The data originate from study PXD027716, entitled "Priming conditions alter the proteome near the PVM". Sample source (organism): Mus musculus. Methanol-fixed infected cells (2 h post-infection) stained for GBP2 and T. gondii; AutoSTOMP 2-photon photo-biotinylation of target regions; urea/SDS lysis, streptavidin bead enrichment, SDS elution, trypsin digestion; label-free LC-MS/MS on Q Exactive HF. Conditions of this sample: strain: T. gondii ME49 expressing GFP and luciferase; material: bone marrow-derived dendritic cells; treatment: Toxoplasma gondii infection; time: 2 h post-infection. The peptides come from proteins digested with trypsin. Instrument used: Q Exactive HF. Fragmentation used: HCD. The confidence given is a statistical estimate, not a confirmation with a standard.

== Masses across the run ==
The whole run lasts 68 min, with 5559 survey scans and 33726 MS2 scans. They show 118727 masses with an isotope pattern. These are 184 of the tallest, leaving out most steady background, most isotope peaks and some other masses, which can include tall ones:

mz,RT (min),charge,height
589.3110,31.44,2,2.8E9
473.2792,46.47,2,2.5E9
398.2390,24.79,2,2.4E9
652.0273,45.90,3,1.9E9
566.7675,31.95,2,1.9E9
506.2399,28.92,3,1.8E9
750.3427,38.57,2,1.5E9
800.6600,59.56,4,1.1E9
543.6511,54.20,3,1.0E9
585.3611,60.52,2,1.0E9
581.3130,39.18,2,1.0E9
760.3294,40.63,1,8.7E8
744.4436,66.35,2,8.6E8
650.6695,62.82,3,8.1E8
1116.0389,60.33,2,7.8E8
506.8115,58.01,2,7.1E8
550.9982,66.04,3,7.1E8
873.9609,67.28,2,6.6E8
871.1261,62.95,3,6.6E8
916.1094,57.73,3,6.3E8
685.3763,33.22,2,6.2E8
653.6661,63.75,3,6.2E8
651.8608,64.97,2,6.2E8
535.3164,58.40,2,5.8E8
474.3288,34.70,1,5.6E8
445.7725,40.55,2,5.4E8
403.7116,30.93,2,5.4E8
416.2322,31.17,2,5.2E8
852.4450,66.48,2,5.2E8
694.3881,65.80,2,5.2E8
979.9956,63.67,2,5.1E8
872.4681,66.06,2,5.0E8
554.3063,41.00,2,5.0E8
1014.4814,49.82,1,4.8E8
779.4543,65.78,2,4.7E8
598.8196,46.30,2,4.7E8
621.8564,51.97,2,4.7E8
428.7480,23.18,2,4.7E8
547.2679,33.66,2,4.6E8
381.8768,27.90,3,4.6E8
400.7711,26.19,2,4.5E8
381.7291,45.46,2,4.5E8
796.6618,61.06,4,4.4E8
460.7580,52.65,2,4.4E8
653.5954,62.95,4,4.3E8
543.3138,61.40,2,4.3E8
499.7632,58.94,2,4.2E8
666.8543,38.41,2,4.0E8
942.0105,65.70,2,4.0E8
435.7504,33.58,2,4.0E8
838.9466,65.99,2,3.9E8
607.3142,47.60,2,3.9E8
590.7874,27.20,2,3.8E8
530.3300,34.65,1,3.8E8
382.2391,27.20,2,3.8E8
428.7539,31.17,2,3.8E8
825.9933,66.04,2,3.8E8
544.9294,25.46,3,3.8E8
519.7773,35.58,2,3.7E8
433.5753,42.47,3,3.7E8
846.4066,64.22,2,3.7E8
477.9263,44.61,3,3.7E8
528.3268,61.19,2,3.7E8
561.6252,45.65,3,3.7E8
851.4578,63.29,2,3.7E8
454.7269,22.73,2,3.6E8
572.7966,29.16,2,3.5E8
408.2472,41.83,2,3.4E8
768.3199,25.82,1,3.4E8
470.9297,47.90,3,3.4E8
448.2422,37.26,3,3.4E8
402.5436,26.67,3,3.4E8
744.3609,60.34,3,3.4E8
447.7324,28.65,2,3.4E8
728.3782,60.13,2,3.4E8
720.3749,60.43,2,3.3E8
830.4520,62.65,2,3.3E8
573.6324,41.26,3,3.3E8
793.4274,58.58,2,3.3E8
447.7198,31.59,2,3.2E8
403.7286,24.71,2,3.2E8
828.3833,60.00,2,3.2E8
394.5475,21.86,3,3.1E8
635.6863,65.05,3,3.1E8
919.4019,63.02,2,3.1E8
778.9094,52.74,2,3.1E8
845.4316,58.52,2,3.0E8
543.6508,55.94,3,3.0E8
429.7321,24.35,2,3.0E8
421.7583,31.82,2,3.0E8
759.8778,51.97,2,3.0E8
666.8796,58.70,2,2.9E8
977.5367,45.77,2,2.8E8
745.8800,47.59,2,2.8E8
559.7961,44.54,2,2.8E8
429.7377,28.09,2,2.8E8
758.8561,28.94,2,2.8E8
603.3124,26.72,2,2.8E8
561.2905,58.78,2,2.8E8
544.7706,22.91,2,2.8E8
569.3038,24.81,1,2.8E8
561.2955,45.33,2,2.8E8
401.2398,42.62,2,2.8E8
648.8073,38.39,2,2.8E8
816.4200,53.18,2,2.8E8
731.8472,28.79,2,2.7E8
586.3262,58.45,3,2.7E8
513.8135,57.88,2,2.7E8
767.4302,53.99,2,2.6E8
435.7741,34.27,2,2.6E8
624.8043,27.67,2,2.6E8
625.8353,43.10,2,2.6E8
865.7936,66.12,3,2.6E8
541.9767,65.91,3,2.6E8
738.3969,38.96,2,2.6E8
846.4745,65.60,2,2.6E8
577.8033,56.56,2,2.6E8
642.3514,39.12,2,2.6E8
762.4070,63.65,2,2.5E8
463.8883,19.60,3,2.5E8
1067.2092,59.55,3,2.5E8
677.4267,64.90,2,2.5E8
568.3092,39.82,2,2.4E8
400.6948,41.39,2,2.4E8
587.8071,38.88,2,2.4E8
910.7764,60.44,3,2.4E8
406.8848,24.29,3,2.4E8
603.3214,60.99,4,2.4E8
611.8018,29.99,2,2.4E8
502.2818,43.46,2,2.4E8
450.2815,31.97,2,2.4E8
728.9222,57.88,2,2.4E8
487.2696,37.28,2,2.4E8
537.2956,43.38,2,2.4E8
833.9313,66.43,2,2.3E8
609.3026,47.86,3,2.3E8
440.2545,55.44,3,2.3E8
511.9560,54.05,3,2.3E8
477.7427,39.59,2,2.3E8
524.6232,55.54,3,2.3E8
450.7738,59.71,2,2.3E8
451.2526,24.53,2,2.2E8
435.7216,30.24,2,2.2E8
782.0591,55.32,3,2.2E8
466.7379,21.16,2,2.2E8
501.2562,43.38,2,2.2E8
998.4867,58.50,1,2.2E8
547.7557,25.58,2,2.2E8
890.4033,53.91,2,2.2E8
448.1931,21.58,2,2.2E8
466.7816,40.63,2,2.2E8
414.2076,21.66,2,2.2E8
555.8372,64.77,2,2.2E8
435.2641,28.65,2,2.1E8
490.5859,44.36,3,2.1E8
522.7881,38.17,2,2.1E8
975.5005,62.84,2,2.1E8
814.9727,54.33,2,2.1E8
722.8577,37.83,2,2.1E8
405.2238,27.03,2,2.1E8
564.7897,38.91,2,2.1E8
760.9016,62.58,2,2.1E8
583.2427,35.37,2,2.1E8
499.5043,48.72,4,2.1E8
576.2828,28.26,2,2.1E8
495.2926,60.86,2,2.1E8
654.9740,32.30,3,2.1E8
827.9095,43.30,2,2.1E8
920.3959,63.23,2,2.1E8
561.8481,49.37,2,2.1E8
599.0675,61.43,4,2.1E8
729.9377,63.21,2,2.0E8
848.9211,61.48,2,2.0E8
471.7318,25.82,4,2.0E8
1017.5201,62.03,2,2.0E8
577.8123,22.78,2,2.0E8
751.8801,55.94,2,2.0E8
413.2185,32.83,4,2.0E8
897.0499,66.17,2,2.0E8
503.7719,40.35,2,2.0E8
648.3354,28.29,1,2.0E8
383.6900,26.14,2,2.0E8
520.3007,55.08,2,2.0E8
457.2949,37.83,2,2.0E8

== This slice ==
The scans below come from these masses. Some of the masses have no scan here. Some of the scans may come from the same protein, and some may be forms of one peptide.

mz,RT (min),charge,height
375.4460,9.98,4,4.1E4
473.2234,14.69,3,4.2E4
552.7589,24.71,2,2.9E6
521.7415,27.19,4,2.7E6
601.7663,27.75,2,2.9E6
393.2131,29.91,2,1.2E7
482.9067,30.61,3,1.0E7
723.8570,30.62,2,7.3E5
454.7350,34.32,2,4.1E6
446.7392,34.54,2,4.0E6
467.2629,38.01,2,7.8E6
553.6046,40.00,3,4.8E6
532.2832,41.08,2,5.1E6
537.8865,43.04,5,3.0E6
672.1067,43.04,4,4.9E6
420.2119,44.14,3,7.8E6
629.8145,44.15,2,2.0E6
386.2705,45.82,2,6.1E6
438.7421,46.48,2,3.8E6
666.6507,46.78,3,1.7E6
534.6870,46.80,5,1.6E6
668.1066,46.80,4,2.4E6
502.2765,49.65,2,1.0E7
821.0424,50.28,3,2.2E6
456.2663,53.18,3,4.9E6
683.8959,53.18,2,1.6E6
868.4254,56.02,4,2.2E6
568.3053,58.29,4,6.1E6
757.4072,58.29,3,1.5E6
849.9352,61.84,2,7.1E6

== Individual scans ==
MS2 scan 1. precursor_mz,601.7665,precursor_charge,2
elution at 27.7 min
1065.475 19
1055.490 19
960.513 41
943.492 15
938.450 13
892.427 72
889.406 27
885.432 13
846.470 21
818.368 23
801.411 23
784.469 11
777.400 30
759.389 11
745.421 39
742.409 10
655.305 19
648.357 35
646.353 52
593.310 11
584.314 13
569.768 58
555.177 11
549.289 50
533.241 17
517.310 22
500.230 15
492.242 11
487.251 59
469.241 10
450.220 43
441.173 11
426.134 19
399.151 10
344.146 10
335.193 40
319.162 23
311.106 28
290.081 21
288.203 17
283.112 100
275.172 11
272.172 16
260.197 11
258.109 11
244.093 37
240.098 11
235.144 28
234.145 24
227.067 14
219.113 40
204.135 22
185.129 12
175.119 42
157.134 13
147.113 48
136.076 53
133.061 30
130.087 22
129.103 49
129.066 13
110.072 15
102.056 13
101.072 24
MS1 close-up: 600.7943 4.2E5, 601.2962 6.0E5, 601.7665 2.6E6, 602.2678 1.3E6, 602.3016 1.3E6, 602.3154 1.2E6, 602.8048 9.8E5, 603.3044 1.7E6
Best hit: M[Oxidation]YDEVVDTSK [99%]
Source protein: Acetoacetyl-CoA synthetase (Aacs, Q9D2R0)
Assigned peaks: 102.056 is imm. E, 129.103 is y1-H2O, 130.087 is y1-NH3, 136.076 is imm. Y, 147.113 is y1, 234.145 is y2, 283.112 is a2, 311.106 is b2, 335.193 is y3, 344.146 is internal DEV, 426.134 is b3, 450.220 is y4, 549.289 is y5, 555.177 is b4, 569.768 is p-CH4SO²⁺, 648.357 is y6, 759.389 is y7-H2O, 777.400 is y7, 892.427 is y8, 1055.490 is y9

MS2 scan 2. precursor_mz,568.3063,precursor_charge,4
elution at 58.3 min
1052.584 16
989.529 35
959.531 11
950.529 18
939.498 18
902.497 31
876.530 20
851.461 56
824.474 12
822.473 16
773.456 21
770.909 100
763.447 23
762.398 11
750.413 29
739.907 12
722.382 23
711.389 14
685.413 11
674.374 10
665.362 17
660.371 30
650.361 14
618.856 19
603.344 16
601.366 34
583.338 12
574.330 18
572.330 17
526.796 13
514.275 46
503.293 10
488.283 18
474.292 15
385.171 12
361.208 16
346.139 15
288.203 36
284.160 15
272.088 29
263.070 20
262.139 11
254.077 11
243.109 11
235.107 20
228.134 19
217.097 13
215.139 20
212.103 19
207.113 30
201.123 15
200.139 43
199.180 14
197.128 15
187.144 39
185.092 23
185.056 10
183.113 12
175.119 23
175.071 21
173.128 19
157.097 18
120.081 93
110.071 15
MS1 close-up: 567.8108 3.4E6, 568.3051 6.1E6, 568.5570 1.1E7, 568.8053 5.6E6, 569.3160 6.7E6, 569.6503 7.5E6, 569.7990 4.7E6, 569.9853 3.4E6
Best hit: DSSLLTIPNIEQHHLHLFR [90%]
Source protein: Activating signal cointegrator 1 complex subunit 3 (Ascc3, E9PZJ8)
Assigned peaks: 110.071 is imm. H, 120.081 is imm. F, 175.071 is a2, 175.119 is y1, 185.056 is b2-H2O, 272.088 is b3-H2O, 385.171 is b4-H2O, 514.275 is y12³⁺, 572.330 is y4, 665.362 is y10²⁺, 685.413 is y5, 722.382 is y11²⁺, 762.398 is y12-NH3²⁺, 770.909 is y12²⁺, 822.473 is y6, 959.531 is y7
Probable co-eluting peptide: SPVTFLSDLR [z=2] - 185.092 is b2, 284.160 is b3, 288.203 is y2, 603.344 is y5, 750.413 is y6, 851.461 is y7, 950.529 is y8

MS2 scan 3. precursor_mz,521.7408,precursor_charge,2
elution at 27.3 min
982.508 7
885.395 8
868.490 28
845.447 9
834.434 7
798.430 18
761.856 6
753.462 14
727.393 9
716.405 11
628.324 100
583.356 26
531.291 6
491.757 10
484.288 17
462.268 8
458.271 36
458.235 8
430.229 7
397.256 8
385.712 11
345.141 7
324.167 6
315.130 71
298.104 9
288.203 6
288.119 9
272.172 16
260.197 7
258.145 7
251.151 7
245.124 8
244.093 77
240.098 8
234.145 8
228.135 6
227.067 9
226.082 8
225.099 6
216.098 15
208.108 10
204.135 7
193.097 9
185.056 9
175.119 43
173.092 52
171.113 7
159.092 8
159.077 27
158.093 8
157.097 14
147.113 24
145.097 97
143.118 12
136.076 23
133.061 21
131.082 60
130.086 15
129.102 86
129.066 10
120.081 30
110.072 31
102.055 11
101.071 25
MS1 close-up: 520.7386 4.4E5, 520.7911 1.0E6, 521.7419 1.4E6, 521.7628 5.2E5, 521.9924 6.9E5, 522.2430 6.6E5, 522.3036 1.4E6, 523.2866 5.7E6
Best hit: unassigned
Some peaks fit a peptide that may have been co-isolated: TADGIVSHLK [z=2] - 147.113 is y1, 173.092 is b2, 260.197 is y2, 288.119 is b3, 345.141 is b4, 397.256 is y3, 484.288 is y4, 583.356 is y5, 753.462 is y7, 868.490 is y8

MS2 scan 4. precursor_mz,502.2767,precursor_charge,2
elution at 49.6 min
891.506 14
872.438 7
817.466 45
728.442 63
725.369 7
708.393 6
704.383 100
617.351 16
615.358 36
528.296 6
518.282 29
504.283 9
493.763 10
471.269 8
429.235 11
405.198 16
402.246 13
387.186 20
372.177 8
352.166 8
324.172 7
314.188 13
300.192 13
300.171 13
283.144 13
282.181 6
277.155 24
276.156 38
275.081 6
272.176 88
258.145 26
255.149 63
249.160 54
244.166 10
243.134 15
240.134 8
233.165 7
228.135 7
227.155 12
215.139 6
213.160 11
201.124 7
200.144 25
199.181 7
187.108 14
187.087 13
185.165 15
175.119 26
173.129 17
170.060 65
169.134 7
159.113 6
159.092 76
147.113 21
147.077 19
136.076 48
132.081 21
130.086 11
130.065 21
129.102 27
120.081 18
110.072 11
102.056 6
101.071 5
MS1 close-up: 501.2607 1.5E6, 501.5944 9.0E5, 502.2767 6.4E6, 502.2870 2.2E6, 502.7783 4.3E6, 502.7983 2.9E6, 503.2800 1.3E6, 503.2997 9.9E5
Best hit: WLSVLEEK [99%]
Source protein: Acetoacetyl-CoA synthetase (Aacs, Q9D2R0)
Assigned peaks: 102.056 is imm. E, 129.102 is y1-H2O, 130.086 is y1-NH3, 147.113 is y1, 159.092 is imm. W, 258.145 is y2-H2O, 272.176 is a2, 276.156 is y2, 282.181 is internal LSV-H2O, 300.171 is b2, 300.192 is internal LSV, 372.177 is internal LEE, 387.186 is y3-H2O, 405.198 is y3, 429.235 is internal SVLE, 493.763 is p-NH3²⁺, 518.282 is y4, 617.351 is y5, 704.383 is y6, 817.466 is y7
Probable co-eluting peptide: LYLNVLNR [z=2] - 175.119 is y1, 277.155 is b2, 402.246 is y3, 504.283 is b4, 615.358 is y5, 728.442 is y6, 891.506 is y7

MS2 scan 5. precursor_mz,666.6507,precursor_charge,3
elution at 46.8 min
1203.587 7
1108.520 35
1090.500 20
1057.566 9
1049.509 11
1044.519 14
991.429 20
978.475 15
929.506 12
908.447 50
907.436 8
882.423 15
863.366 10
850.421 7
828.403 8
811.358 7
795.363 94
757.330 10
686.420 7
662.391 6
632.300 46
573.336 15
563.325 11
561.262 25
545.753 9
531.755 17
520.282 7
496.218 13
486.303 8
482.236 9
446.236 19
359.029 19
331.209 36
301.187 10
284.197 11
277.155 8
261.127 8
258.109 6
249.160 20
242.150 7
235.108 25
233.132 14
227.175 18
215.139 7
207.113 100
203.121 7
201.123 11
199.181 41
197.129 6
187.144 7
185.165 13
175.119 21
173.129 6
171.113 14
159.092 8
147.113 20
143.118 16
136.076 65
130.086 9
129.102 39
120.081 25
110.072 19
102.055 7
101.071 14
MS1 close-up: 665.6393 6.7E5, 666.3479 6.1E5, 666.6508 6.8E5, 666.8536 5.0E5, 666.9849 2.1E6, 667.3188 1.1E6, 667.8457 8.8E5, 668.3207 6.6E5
Best hit: SFGSSHIM[Oxidation]QVIYADDVGR [99%]
Source protein: Ras GTPase-activating protein 4 (Rasa4, Q6PFQ7)
Assigned peaks: 101.071 is imm. Q, 110.072 is imm. H, 120.081 is imm. F, 136.076 is imm. Y, 175.119 is y1, 207.113 is a2, 233.132 is internal IM[Oxidation]-CO, 235.108 is b2, 249.160 is internal IY-CO, 261.127 is internal IM[Oxidation], 277.155 is internal IY, 331.209 is y3, 446.236 is y4, 496.218 is b9²⁺, 545.753 is b10²⁺, 561.262 is y5, 632.300 is y6, 795.363 is y7, 850.421 is y16-CH4SO²⁺, 863.366 is b8, 882.423 is y16²⁺, 908.447 is y8, 991.429 is b9, 1090.500 is b10, 1203.587 is b11

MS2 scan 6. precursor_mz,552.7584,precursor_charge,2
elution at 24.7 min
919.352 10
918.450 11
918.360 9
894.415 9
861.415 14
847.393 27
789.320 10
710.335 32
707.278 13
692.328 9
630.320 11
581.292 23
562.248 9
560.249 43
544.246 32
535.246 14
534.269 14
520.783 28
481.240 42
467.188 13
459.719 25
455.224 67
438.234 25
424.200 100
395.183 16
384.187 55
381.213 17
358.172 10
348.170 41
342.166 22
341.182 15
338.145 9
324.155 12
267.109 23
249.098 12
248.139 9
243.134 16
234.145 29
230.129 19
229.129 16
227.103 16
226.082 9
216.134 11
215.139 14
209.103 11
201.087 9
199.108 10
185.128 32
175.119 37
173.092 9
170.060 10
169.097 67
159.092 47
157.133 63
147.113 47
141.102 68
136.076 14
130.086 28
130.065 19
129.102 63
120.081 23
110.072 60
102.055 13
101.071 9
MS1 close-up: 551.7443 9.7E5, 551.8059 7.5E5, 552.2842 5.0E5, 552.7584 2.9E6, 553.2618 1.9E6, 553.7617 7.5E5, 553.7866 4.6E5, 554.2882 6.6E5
Best hit: WAHEAEFSK [99%]
Source protein: Diacylglycerol lipase-beta (Daglb, Q91WC9)
Assigned peaks: 102.055 is imm. E, 110.072 is imm. H, 120.081 is imm. F, 129.102 is y1-H2O, 130.086 is y1-NH3, 147.113 is y1, 159.092 is imm. W, 216.134 is y2-H2O, 230.129 is a2, 234.145 is y2, 338.145 is internal AHE, 381.213 is y3, 395.183 is b3, 424.200 is y7²⁺, 459.719 is y8²⁺, 467.188 is internal HEAE, 544.246 is p-NH3²⁺, 581.292 is y5, 692.328 is y6-H2O, 710.335 is y6, 847.393 is y7

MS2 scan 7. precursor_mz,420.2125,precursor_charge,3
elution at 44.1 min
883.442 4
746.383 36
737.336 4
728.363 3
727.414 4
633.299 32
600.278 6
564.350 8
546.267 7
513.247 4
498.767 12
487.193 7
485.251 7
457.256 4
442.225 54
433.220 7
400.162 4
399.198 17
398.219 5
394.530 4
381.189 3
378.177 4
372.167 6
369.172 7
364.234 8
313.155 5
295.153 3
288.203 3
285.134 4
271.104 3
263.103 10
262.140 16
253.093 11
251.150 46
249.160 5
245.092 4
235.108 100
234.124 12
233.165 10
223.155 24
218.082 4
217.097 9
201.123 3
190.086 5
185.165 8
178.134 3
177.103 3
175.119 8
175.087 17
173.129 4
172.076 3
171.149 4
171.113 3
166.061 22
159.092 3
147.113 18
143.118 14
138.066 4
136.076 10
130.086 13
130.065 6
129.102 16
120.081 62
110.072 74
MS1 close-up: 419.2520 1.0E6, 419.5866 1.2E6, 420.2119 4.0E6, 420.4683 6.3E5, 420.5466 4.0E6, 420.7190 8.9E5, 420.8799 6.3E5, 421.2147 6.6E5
Best hit: DFIHISFHDK [99%]
Source protein: Diacylglycerol lipase-beta (Daglb, Q91WC9)
Assigned peaks: 110.072 is imm. H, 120.081 is imm. F, 129.102 is y1-H2O, 130.086 is y1-NH3, 147.113 is y1, 173.129 is internal IS-CO, 201.123 is internal IS, 223.155 is internal IH-CO, 235.108 is a2, 245.092 is b2-H2O, 251.150 is internal IH, 253.093 is internal HD, 262.140 is y2, 263.103 is b2, 285.134 is internal FH, 295.153 is y7³⁺, 364.234 is internal IHI, 372.167 is internal SFH, 381.189 is y3-H2O, 398.219 is internal FIH, 399.198 is y3, 400.162 is internal FHD, 433.220 is y7-H2O²⁺, 442.225 is y7²⁺, 485.251 is a4, 487.193 is internal SFHD, 498.767 is y8²⁺, 513.247 is b4, 546.267 is y4, 633.299 is y5, 746.383 is y6, 883.442 is y7

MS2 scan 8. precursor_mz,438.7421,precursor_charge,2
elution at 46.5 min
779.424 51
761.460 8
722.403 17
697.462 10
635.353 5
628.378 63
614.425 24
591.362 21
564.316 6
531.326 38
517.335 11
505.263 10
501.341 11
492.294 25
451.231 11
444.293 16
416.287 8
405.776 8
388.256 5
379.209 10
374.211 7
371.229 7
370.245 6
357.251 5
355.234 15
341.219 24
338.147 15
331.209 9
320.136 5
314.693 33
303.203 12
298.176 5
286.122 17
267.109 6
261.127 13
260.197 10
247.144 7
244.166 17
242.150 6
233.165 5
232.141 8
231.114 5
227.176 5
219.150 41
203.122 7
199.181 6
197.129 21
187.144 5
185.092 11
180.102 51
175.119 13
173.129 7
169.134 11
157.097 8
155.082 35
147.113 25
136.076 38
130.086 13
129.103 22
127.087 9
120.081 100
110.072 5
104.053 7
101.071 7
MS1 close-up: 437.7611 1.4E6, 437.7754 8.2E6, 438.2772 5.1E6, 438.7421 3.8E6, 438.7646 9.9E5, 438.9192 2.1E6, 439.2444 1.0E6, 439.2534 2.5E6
Best hit: PGMVLFGR [99%]
Source protein: Diacylglycerol lipase-beta (Daglb, Q91WC9)
Assigned peaks: 104.053 is imm. M, 120.081 is imm. F, 127.087 is a2, 155.082 is b2, 175.119 is y1, 232.141 is y2, 286.122 is b3, 379.209 is y3, 492.294 is y4, 591.362 is y5, 722.403 is y6, 779.424 is y7
Probable co-eluting peptide: EHALLAYTLGVK [z=3] - 147.113 is y1, 267.109 is b2, 303.203 is y3, 338.147 is b3, 416.287 is y4, 451.231 is b4, 517.335 is y5, 564.316 is b5, 635.353 is b6

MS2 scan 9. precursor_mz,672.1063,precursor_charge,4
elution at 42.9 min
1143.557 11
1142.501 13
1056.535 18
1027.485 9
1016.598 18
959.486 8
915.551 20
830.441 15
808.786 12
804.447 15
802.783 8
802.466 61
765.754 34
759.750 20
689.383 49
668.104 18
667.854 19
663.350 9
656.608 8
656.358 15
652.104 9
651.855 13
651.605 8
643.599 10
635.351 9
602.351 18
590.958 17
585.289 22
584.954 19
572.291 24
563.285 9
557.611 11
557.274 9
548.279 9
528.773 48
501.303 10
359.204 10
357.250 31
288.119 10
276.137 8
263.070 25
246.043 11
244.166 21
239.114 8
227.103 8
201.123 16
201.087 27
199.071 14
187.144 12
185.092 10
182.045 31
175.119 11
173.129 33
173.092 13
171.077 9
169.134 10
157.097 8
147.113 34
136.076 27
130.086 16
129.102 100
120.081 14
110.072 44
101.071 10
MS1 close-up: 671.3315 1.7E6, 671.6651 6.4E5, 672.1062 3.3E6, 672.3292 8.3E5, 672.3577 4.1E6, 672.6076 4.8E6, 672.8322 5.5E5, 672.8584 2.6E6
Best hit: DM[Oxidation]KPVETHNLHTLHTILSTGSPLK [90%]
Source protein: Acetoacetyl-CoA synthetase (Aacs, Q9D2R0)
Assigned peaks: 110.072 is imm. H, 129.102 is y1-H2O, 130.086 is y1-NH3, 147.113 is y1, 199.071 is b2-CH4SO, 263.070 is b2, 357.250 is y3, 501.303 is y5, 557.274 is b14³⁺, 557.611 is b14³⁺ 13C, 590.958 is b15³⁺, 602.351 is y6, 667.854 is p-NH3⁴⁺, 668.104 is p-NH3⁴⁺ 13C, 689.383 is y7, 765.754 is y21³⁺, 802.466 is y8, 915.551 is y9, 1016.598 is y10

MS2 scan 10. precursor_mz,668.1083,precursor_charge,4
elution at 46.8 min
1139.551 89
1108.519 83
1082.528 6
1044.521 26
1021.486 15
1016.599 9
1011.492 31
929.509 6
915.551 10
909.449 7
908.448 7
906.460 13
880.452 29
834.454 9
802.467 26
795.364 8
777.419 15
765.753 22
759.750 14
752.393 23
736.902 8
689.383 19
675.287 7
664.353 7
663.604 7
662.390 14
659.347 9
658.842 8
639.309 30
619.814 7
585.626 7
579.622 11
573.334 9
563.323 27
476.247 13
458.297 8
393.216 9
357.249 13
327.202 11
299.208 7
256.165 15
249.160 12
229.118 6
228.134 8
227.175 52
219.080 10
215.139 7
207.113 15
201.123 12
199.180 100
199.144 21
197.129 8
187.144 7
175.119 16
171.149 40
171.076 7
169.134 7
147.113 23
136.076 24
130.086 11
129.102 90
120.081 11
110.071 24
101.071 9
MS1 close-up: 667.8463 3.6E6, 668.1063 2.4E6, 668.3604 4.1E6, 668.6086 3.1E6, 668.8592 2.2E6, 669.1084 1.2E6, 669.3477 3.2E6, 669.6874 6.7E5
Against scan 9, the neutral mass is about 15.99 Da lighter. Shared peaks include scan 9's y1, y3, y7, y8, y9, y10 and y21³⁺. Moved by the same mass, divided by the ion's charge: scan 9's b15³⁺ to 585.626.
Best hit: DMKPVETHNLHTLHTILSTGSPLK [90%]
Source protein: Acetoacetyl-CoA synthetase (Aacs, Q9D2R0)
Assigned peaks: 110.071 is imm. H, 129.102 is y1-H2O, 130.086 is y1-NH3, 147.113 is y1, 219.080 is a2, 357.249 is y3, 585.626 is b15³⁺, 663.604 is p-H2O⁴⁺, 689.383 is y7, 765.753 is y21³⁺, 802.467 is y8, 915.551 is y9, 1016.599 is y10
Probable co-eluting peptide: LLSDEDVGLM[Oxidation]VK [z=2] - 227.175 is b2, 393.216 is y3, 563.323 is y5, 662.390 is y6, 777.419 is y7, 906.460 is y8, 1021.486 is y9, 1108.519 is y10

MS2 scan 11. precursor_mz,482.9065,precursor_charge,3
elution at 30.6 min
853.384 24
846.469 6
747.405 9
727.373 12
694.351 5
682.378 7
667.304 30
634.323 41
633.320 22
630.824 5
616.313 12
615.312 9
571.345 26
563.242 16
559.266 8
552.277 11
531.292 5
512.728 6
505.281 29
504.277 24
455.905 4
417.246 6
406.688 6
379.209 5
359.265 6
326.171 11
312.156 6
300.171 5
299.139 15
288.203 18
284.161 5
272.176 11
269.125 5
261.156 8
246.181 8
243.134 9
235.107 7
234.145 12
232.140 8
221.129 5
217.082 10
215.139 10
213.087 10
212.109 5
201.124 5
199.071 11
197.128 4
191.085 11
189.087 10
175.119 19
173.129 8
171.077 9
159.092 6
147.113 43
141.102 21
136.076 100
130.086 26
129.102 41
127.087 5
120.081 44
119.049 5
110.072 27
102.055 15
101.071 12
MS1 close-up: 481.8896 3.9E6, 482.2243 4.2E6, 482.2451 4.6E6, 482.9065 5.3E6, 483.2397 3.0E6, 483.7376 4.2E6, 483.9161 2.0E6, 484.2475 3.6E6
Best hit: M[Oxidation]ASGHTFQPDLVK [90%]
Source protein: Acetoacetyl-CoA synthetase (Aacs, Q9D2R0)
Assigned peaks: 101.071 is imm. Q, 110.072 is imm. H, 120.081 is imm. F, 129.102 is y1-H2O, 130.086 is y1-NH3, 147.113 is y1, 191.085 is a2, 246.181 is y2, 326.171 is internal PDL, 359.265 is y3, 571.345 is y5, 682.378 is y6-NH3, 846.469 is y7

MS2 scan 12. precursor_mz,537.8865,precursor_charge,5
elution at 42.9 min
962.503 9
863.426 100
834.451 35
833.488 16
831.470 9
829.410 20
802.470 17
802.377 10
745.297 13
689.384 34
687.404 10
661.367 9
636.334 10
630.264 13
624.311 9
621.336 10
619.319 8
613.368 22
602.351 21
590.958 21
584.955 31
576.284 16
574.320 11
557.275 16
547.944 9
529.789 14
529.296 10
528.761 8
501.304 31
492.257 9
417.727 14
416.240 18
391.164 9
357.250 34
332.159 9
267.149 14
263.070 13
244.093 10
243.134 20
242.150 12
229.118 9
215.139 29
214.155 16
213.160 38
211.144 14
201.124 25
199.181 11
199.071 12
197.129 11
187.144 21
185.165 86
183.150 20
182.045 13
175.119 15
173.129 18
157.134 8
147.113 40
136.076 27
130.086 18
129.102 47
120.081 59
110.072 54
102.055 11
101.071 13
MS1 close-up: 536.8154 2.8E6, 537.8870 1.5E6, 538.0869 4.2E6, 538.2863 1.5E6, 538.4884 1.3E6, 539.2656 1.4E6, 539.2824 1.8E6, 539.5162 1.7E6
Same neutral mass as scan 9, at another charge and at about the same time. Recurring here: scan 9's b14³⁺, b15³⁺, y1, y3, y5, y6, y7 and y8.
Best hit: DM[Oxidation]KPVETHNLHTLHTILSTGSPLK [90%]
Source protein: Acetoacetyl-CoA synthetase (Aacs, Q9D2R0)
Assigned peaks: 102.055 is imm. E, 110.072 is imm. H, 129.102 is y1-H2O, 130.086 is y1-NH3, 147.113 is y1, 199.071 is b2-CH4SO, 242.150 is y5-H2O²⁺, 263.070 is b2, 357.250 is y3, 391.164 is b3, 501.304 is y5, 557.275 is b14³⁺, 590.958 is b15³⁺, 602.351 is y6, 689.384 is y7, 802.470 is y8

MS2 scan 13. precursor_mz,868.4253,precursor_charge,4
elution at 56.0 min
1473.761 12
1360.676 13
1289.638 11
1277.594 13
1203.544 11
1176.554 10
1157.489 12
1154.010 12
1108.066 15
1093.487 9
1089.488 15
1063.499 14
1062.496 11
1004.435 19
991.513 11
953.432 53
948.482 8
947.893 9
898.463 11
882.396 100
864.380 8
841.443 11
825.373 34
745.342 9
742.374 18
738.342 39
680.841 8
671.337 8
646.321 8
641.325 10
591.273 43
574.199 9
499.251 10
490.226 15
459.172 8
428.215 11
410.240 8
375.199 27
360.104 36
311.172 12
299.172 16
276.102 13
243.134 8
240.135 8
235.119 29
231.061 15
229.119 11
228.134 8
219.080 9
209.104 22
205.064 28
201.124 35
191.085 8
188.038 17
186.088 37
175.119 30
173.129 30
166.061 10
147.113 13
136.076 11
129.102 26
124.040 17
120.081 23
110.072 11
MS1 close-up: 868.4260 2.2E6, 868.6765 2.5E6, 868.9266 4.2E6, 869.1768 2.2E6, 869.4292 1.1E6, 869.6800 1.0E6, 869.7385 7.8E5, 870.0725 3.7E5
Best hit: ANLEAFTADKDIAITSDKPAAAVGM[Oxidation]AGSFTDAER [99%]
Source protein: Kinesin-1 heavy chain (Kif5b, Q61768)
Assigned peaks: 120.081 is imm. F, 175.119 is y1, 186.088 is b2, 191.085 is internal M[Oxidation]A-CO, 201.124 is internal DI-CO, 205.064 is internal GM[Oxidation], 219.080 is internal M[Oxidation]A, 228.134 is internal NL, 229.119 is internal DI, 240.135 is internal PAA, 243.134 is internal LE, 276.102 is internal GM[Oxidation]A, 299.172 is b3, 311.172 is internal PAAA, 375.199 is y3, 410.240 is internal PAAAV, 428.215 is b4, 490.226 is y4, 499.251 is b5, 591.273 is y5, 646.321 is b6, 680.841 is b13²⁺, 738.342 is y6, 825.373 is y7, 864.380 is y8-H2O, 882.396 is y8, 953.432 is y9, 1093.487 is y11-CH4SO, 1108.066 is b22²⁺, 1157.489 is y11, 1176.554 is b11, 1289.638 is b12, 1360.676 is b13, 1473.761 is b14

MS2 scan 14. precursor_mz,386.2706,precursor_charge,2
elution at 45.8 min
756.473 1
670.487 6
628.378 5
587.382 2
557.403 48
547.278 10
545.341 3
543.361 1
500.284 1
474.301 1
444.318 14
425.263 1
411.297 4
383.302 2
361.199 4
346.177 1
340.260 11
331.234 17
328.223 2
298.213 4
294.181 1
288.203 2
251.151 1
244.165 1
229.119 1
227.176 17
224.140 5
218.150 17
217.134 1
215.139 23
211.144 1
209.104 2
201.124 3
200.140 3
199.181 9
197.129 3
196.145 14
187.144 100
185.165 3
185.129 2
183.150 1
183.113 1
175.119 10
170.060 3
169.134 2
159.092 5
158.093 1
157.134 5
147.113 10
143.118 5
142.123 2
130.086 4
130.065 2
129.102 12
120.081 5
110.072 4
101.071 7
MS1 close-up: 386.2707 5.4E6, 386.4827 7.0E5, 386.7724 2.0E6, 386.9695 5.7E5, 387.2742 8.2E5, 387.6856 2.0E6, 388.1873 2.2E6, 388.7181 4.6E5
Best hit: TLLLLAK [50%]; TLLLIAK [50%]
These differ only by I and L, which have the same mass.
Source protein: Ras GTPase-activating protein 4 (Rasa4, Q6PFQ7) (or a close relative)
Assigned peaks (top candidate): 129.102 is y1-H2O, 130.086 is y1-NH3, 147.113 is y1, 157.134 is internal LA-CO, 185.129 is internal LA, 187.144 is a2, 197.129 is b2-H2O, 199.181 is internal LL-CO, 200.140 is y2-H2O, 201.124 is y2-NH3, 215.139 is b2, 218.150 is y2, 227.176 is internal LL, 298.213 is internal LLA, 328.223 is b3, 331.234 is y3, 340.260 is internal LLL, 411.297 is internal LLLA, 444.318 is y4, 557.403 is y5, 670.487 is y6

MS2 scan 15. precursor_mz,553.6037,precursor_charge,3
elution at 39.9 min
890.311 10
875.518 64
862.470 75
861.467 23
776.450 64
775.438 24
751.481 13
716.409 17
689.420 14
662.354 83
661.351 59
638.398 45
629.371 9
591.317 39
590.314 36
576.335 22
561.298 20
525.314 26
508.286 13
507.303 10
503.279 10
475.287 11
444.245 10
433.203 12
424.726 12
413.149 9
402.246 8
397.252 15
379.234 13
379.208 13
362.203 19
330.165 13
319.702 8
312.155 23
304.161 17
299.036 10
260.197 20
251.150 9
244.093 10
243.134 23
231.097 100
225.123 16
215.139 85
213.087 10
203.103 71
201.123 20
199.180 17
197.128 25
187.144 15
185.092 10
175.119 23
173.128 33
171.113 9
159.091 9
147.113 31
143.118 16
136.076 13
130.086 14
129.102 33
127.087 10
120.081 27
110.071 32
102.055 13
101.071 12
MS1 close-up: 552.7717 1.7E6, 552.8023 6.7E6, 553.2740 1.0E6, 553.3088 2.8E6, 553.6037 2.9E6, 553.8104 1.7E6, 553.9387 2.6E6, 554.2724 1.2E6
Best hit: C[Trioxidation]M[Oxidation]VHSAGGTLIQHLK [85%]
Source protein: Acetoacetyl-CoA synthetase (Aacs, Q9D2R0)
Assigned peaks: 101.071 is imm. Q, 110.071 is imm. H, 129.102 is y1-H2O, 130.086 is y1-NH3, 147.113 is y1, 260.197 is y2, 299.036 is b2, 319.702 is y5²⁺, 397.252 is y3, 507.303 is y4-H2O, 508.286 is y4-NH3, 525.314 is y4, 638.398 is y5, 751.481 is y6, 890.311 is b9-H2O

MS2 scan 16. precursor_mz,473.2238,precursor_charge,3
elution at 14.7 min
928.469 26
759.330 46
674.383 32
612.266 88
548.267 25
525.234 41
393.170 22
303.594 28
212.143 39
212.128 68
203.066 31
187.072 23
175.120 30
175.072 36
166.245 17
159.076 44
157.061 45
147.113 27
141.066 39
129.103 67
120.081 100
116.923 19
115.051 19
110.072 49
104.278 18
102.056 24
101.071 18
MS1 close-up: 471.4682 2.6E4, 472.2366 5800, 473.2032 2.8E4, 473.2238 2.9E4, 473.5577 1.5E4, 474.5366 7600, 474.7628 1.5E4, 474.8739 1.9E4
Best hit: no confident match

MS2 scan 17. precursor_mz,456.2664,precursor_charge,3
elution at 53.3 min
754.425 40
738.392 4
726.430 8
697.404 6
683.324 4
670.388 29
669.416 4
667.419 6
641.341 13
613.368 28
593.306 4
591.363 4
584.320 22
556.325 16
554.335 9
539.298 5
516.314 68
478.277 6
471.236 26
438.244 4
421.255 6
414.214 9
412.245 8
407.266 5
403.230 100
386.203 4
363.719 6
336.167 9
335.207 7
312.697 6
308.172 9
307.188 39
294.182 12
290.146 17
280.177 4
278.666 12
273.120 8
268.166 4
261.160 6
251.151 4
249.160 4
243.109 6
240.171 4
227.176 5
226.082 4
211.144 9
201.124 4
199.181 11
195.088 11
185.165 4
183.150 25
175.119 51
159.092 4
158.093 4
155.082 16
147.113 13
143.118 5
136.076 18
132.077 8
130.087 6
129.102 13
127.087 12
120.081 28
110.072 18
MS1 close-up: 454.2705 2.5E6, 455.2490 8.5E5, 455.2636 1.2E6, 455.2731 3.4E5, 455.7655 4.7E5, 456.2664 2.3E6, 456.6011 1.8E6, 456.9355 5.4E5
Best hit: YLHGILGPIIDR [99%]
Source protein: Ras GTPase-activating protein 4 (Rasa4, Q6PFQ7)
Assigned peaks: 110.072 is imm. H, 127.087 is internal GP-CO, 136.076 is imm. Y, 155.082 is internal GP, 158.093 is y1-NH3, 175.119 is y1, 183.150 is internal PI-CO, 195.088 is internal HG, 199.181 is internal IL-CO, 211.144 is internal PI, 227.176 is internal IL, 249.160 is a2, 251.151 is internal LH, 268.166 is internal LGP, 273.120 is y2-NH3, 290.146 is y2, 307.188 is y5²⁺, 308.172 is internal LHG, 386.203 is y3-NH3, 403.230 is y3, 414.214 is b3, 421.255 is internal LHGI, 471.236 is b4, 516.314 is y4, 556.325 is a5, 584.320 is b5, 613.368 is y5, 670.388 is y6, 697.404 is b6, 726.430 is a7, 754.425 is b7

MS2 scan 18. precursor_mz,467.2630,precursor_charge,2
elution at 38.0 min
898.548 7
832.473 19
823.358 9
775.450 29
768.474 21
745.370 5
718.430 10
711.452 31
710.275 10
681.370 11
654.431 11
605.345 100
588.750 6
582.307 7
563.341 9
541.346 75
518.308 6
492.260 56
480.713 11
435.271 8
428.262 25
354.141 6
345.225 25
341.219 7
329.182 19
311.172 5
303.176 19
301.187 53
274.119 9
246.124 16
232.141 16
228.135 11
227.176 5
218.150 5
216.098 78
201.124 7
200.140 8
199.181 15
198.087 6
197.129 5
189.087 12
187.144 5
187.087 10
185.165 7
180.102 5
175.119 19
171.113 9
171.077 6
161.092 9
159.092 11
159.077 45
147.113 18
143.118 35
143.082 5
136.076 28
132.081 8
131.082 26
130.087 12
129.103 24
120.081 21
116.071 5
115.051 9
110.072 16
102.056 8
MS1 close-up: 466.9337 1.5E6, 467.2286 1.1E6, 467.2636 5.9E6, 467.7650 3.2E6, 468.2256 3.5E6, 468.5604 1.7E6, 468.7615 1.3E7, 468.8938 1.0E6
Best hit: TGGIIM[Oxidation]LGR [99%]
Source protein: Acetoacetyl-CoA synthetase (Aacs, Q9D2R0)
Assigned peaks: 115.051 is internal GG, 131.082 is a2, 143.118 is internal GI-CO, 159.077 is b2, 171.113 is internal GI, 175.119 is y1, 198.087 is b3-H2O, 199.181 is internal II-CO, 216.098 is b3, 227.176 is internal II, 228.135 is internal GGI, 232.141 is y2, 301.187 is a4, 303.176 is y5²⁺, 311.172 is b4-H2O, 329.182 is b4, 341.219 is internal GGII, 345.225 is y3, 428.262 is y4-CH4SO, 492.260 is y4, 541.346 is y5-CH4SO, 605.345 is y5, 654.431 is y6-CH4SO, 711.452 is y7-CH4SO, 718.430 is y6, 768.474 is y8-CH4SO, 775.450 is y7, 832.473 is y8

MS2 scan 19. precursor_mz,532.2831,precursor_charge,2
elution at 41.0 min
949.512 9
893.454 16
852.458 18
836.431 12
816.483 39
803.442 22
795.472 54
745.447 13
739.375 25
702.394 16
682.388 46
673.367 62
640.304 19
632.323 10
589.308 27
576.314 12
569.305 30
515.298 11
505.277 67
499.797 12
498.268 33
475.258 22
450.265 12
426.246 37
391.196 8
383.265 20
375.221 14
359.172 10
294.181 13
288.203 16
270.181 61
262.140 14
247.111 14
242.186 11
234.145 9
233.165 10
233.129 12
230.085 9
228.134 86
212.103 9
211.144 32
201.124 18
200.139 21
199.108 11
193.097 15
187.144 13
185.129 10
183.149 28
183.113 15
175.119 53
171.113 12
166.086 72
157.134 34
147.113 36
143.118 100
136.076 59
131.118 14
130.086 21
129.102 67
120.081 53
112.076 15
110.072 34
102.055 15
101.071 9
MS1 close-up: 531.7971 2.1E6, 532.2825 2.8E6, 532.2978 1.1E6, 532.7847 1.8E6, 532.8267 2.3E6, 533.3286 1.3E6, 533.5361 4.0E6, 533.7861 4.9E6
Best hit: YPTLYPPGR [90%]
Source protein: Diacylglycerol lipase-beta (Daglb, Q91WC9)
Assigned peaks: 136.076 is imm. Y, 175.119 is y1, 233.129 is a2, 426.246 is y4, 475.258 is b4, 589.308 is y5, 702.394 is y6, 803.442 is y7

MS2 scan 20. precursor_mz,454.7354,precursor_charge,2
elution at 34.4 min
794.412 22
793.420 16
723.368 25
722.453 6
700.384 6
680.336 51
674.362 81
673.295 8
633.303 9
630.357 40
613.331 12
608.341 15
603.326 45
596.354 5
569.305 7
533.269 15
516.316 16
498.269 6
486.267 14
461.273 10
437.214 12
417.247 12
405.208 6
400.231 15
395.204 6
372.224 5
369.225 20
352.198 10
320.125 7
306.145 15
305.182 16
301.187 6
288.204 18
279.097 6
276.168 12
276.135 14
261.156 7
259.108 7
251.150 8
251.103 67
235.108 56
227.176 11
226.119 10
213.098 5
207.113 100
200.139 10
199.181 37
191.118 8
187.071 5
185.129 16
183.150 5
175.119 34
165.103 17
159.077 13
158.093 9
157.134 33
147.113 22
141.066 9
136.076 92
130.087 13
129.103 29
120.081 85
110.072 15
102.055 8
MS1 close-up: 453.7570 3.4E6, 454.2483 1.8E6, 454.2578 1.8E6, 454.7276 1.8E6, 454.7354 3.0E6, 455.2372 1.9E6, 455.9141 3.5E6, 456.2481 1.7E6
Best hit: AYAFSPPR [90%]
Source protein: Diacylglycerol lipase-beta (Daglb, Q91WC9)
Assigned peaks: 120.081 is imm. F, 136.076 is imm. Y, 158.093 is y1-NH3, 175.119 is y1, 207.113 is a2, 235.108 is b2, 306.145 is b3, 352.198 is y3-NH3, 369.225 is y3, 603.326 is y5, 674.362 is y6
Probable co-eluting peptide: LADFGVSAK [z=2] - 147.113 is y1, 185.129 is b2, 305.182 is y3, 461.273 is y5, 608.341 is y6, 723.368 is y7

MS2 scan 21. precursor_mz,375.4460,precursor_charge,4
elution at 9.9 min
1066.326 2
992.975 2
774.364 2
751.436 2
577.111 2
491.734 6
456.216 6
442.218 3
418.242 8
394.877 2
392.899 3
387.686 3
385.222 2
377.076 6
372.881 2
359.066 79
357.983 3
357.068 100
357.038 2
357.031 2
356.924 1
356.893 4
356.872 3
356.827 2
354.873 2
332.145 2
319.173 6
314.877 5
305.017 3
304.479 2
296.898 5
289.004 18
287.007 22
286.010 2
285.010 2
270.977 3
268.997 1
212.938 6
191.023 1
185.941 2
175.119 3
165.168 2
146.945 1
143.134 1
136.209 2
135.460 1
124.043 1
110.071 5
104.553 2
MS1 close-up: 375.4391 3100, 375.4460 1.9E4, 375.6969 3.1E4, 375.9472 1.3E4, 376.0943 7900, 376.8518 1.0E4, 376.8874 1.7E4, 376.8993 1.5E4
Best hit: RVEHHDHAVVSGR [90%]
Source protein: Apoptosis-inducing factor 1, mitochondrial (Aifm1, Q9Z0X1)
Assigned peaks: 110.071 is imm. H, 175.119 is y1, 304.479 is b7³⁺, 319.173 is y3, 385.222 is b3, 387.686 is b6²⁺, 418.242 is y4, 442.218 is b12³⁺, 456.216 is b7²⁺, 491.734 is b8²⁺, 774.364 is b6

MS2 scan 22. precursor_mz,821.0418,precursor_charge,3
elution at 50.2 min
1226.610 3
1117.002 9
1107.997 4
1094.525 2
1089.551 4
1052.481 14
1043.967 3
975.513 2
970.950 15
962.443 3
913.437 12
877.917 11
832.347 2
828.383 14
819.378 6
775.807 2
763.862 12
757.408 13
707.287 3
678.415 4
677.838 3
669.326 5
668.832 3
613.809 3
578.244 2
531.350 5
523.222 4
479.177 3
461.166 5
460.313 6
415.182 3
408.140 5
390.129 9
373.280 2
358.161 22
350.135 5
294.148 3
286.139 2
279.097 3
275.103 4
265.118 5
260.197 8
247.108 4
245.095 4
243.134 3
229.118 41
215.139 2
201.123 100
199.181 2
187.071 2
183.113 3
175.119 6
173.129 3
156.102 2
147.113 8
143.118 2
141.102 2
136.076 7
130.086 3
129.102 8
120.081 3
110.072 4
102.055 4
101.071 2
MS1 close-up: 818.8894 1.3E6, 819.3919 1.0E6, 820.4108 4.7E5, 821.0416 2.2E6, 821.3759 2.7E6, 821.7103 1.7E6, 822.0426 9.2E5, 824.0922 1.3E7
Best hit: DIEYDAVEGDQHNC[Carbamidomethyl]HFASILK [99%]
Source protein: Diacylglycerol lipase-beta (Daglb, Q91WC9)
Assigned peaks: 101.071 is imm. Q, 102.055 is imm. E, 110.072 is imm. H, 120.081 is imm. F, 129.102 is y1-H2O, 130.086 is y1-NH3, 136.076 is imm. Y, 147.113 is y1, 187.071 is internal DA, 201.123 is a2, 215.139 is internal IE-CO, 229.118 is b2, 243.134 is internal IE, 260.197 is y2, 279.097 is internal YD, 286.139 is internal DAV, 350.135 is internal YDA, 358.161 is b3, 373.280 is y3, 390.129 is internal EYD-H2O, 408.140 is internal EYD, 415.182 is internal DAVE, 460.313 is y4, 479.177 is internal EYDA, 531.350 is y5, 613.809 is y10²⁺, 668.832 is y11-H2O²⁺, 669.326 is y11-NH3²⁺, 677.838 is y11²⁺, 678.415 is y6, 707.287 is b6, 763.862 is y13²⁺, 819.378 is y14-H2O²⁺, 828.383 is y14²⁺, 877.917 is y15²⁺, 913.437 is y16²⁺, 962.443 is y17-NH3²⁺, 970.950 is y17²⁺, 975.513 is y8, 1043.967 is y18-NH3²⁺, 1052.481 is y18²⁺, 1089.551 is y9, 1107.997 is y19-H2O²⁺, 1117.002 is y19²⁺, 1226.610 is y10

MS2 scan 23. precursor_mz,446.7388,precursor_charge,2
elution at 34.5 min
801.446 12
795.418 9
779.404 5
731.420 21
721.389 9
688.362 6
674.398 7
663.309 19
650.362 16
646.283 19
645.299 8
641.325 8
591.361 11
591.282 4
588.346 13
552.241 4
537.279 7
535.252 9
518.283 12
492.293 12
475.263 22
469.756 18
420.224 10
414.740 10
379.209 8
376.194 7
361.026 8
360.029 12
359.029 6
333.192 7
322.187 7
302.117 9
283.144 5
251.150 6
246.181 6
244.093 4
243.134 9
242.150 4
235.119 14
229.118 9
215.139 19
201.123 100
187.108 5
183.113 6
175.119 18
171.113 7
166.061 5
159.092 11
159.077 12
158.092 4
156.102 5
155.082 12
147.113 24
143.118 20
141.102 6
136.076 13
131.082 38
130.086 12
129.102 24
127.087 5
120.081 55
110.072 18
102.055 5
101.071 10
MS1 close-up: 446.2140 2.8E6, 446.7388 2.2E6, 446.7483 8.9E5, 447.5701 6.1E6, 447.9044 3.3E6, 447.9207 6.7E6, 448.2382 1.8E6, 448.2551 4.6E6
Relative to scan 8, the neutral mass is about 15.99 Da heavier. The peaks in common include that scan's b2, y1, y3, y4 and y5. Shifted by that mass: that scan's b3 to 302.117, y7 to 795.418.
Best hit: PGM[Oxidation]VLFGR [99%]
Source protein: Diacylglycerol lipase-beta (Daglb, Q91WC9)
Assigned peaks: 120.081 is imm. F, 127.087 is a2, 155.082 is b2, 158.092 is y1-NH3, 175.119 is y1, 302.117 is b3, 379.209 is y3, 414.740 is p-CH4SO²⁺, 475.263 is y4-NH3, 492.293 is y4, 591.361 is y5, 674.398 is y6-CH4SO, 731.420 is y7-CH4SO, 795.418 is y7

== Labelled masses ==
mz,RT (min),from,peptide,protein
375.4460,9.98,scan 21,RVEHHDHAVVSGR,Aifm1
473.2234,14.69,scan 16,no label,-
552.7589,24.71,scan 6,WAHEAEFSK,Daglb
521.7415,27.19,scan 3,no label,-
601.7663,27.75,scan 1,M[Oxidation]YDEVVDTSK,Aacs
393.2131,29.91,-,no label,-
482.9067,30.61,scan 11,M[Oxidation]ASGHTFQPDLVK,Aacs
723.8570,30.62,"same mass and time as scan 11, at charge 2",M[Oxidation]ASGHTFQPDLVK,Aacs
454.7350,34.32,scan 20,AYAFSPPR,Daglb
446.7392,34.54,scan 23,PGM[Oxidation]VLFGR,Daglb
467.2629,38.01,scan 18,TGGIIM[Oxidation]LGR,Aacs
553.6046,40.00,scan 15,C[Trioxidation]M[Oxidation]VHSAGGTLIQHLK,Aacs
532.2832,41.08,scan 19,YPTLYPPGR,Daglb
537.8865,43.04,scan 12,DM[Oxidation]KPVETHNLHTLHTILSTGSPLK,Aacs
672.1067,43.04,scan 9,DM[Oxidation]KPVETHNLHTLHTILSTGSPLK,Aacs
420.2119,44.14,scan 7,DFIHISFHDK,Daglb
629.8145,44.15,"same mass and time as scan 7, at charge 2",DFIHISFHDK,Daglb
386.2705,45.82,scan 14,TLLLLAK (I or L uncertain),Rasa4 (or a close relative)
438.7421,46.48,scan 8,PGMVLFGR,Daglb
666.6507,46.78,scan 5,SFGSSHIM[Oxidation]QVIYADDVGR,Rasa4
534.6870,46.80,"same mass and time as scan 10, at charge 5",DMKPVETHNLHTLHTILSTGSPLK,Aacs
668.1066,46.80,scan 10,DMKPVETHNLHTLHTILSTGSPLK,Aacs
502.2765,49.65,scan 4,WLSVLEEK,Aacs
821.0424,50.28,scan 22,DIEYDAVEGDQHNC[Carbamidomethyl]HFASILK,Daglb
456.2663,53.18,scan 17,YLHGILGPIIDR,Rasa4
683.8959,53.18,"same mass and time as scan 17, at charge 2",YLHGILGPIIDR,Rasa4
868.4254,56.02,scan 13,ANLEAFTADKDIAITSDKPAAAVGM[Oxidation]AGSFTDAER,Kif5b
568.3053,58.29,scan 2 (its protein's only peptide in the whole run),DSSLLTIPNIEQHHLHLFR,Ascc3 (rests on one peptide)
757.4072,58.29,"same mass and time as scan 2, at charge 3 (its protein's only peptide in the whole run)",DSSLLTIPNIEQHHLHLFR,Ascc3 (rests on one peptide)
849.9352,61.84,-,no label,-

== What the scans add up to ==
- Scans 1, 4, 9, 10, 11, 12, 15 and 18: 6 peptides of Acetoacetyl-CoA synthetase (Aacs, Q9D2R0). These scans cover residues 76-85, 299-313, 384-415, 531-539 and 589-601 of its 672 residues.
- Scans 5, 14 and 17: 3 peptides of Ras GTPase-activating protein 4 (Rasa4, Q6PFQ7). These scans cover residues 362-373, 498-504 and 629-646 of its 802 residues. 1 of the peptides could also come from a close relative.
- Scans 6, 7, 8, 19, 20, 22 and 23: 6 peptides of Diacylglycerol lipase-beta (Daglb, Q91WC9). These scans cover residues 2-9, 315-335, 343-352, 465-472, 586-594 and 619-627 of its 669 residues.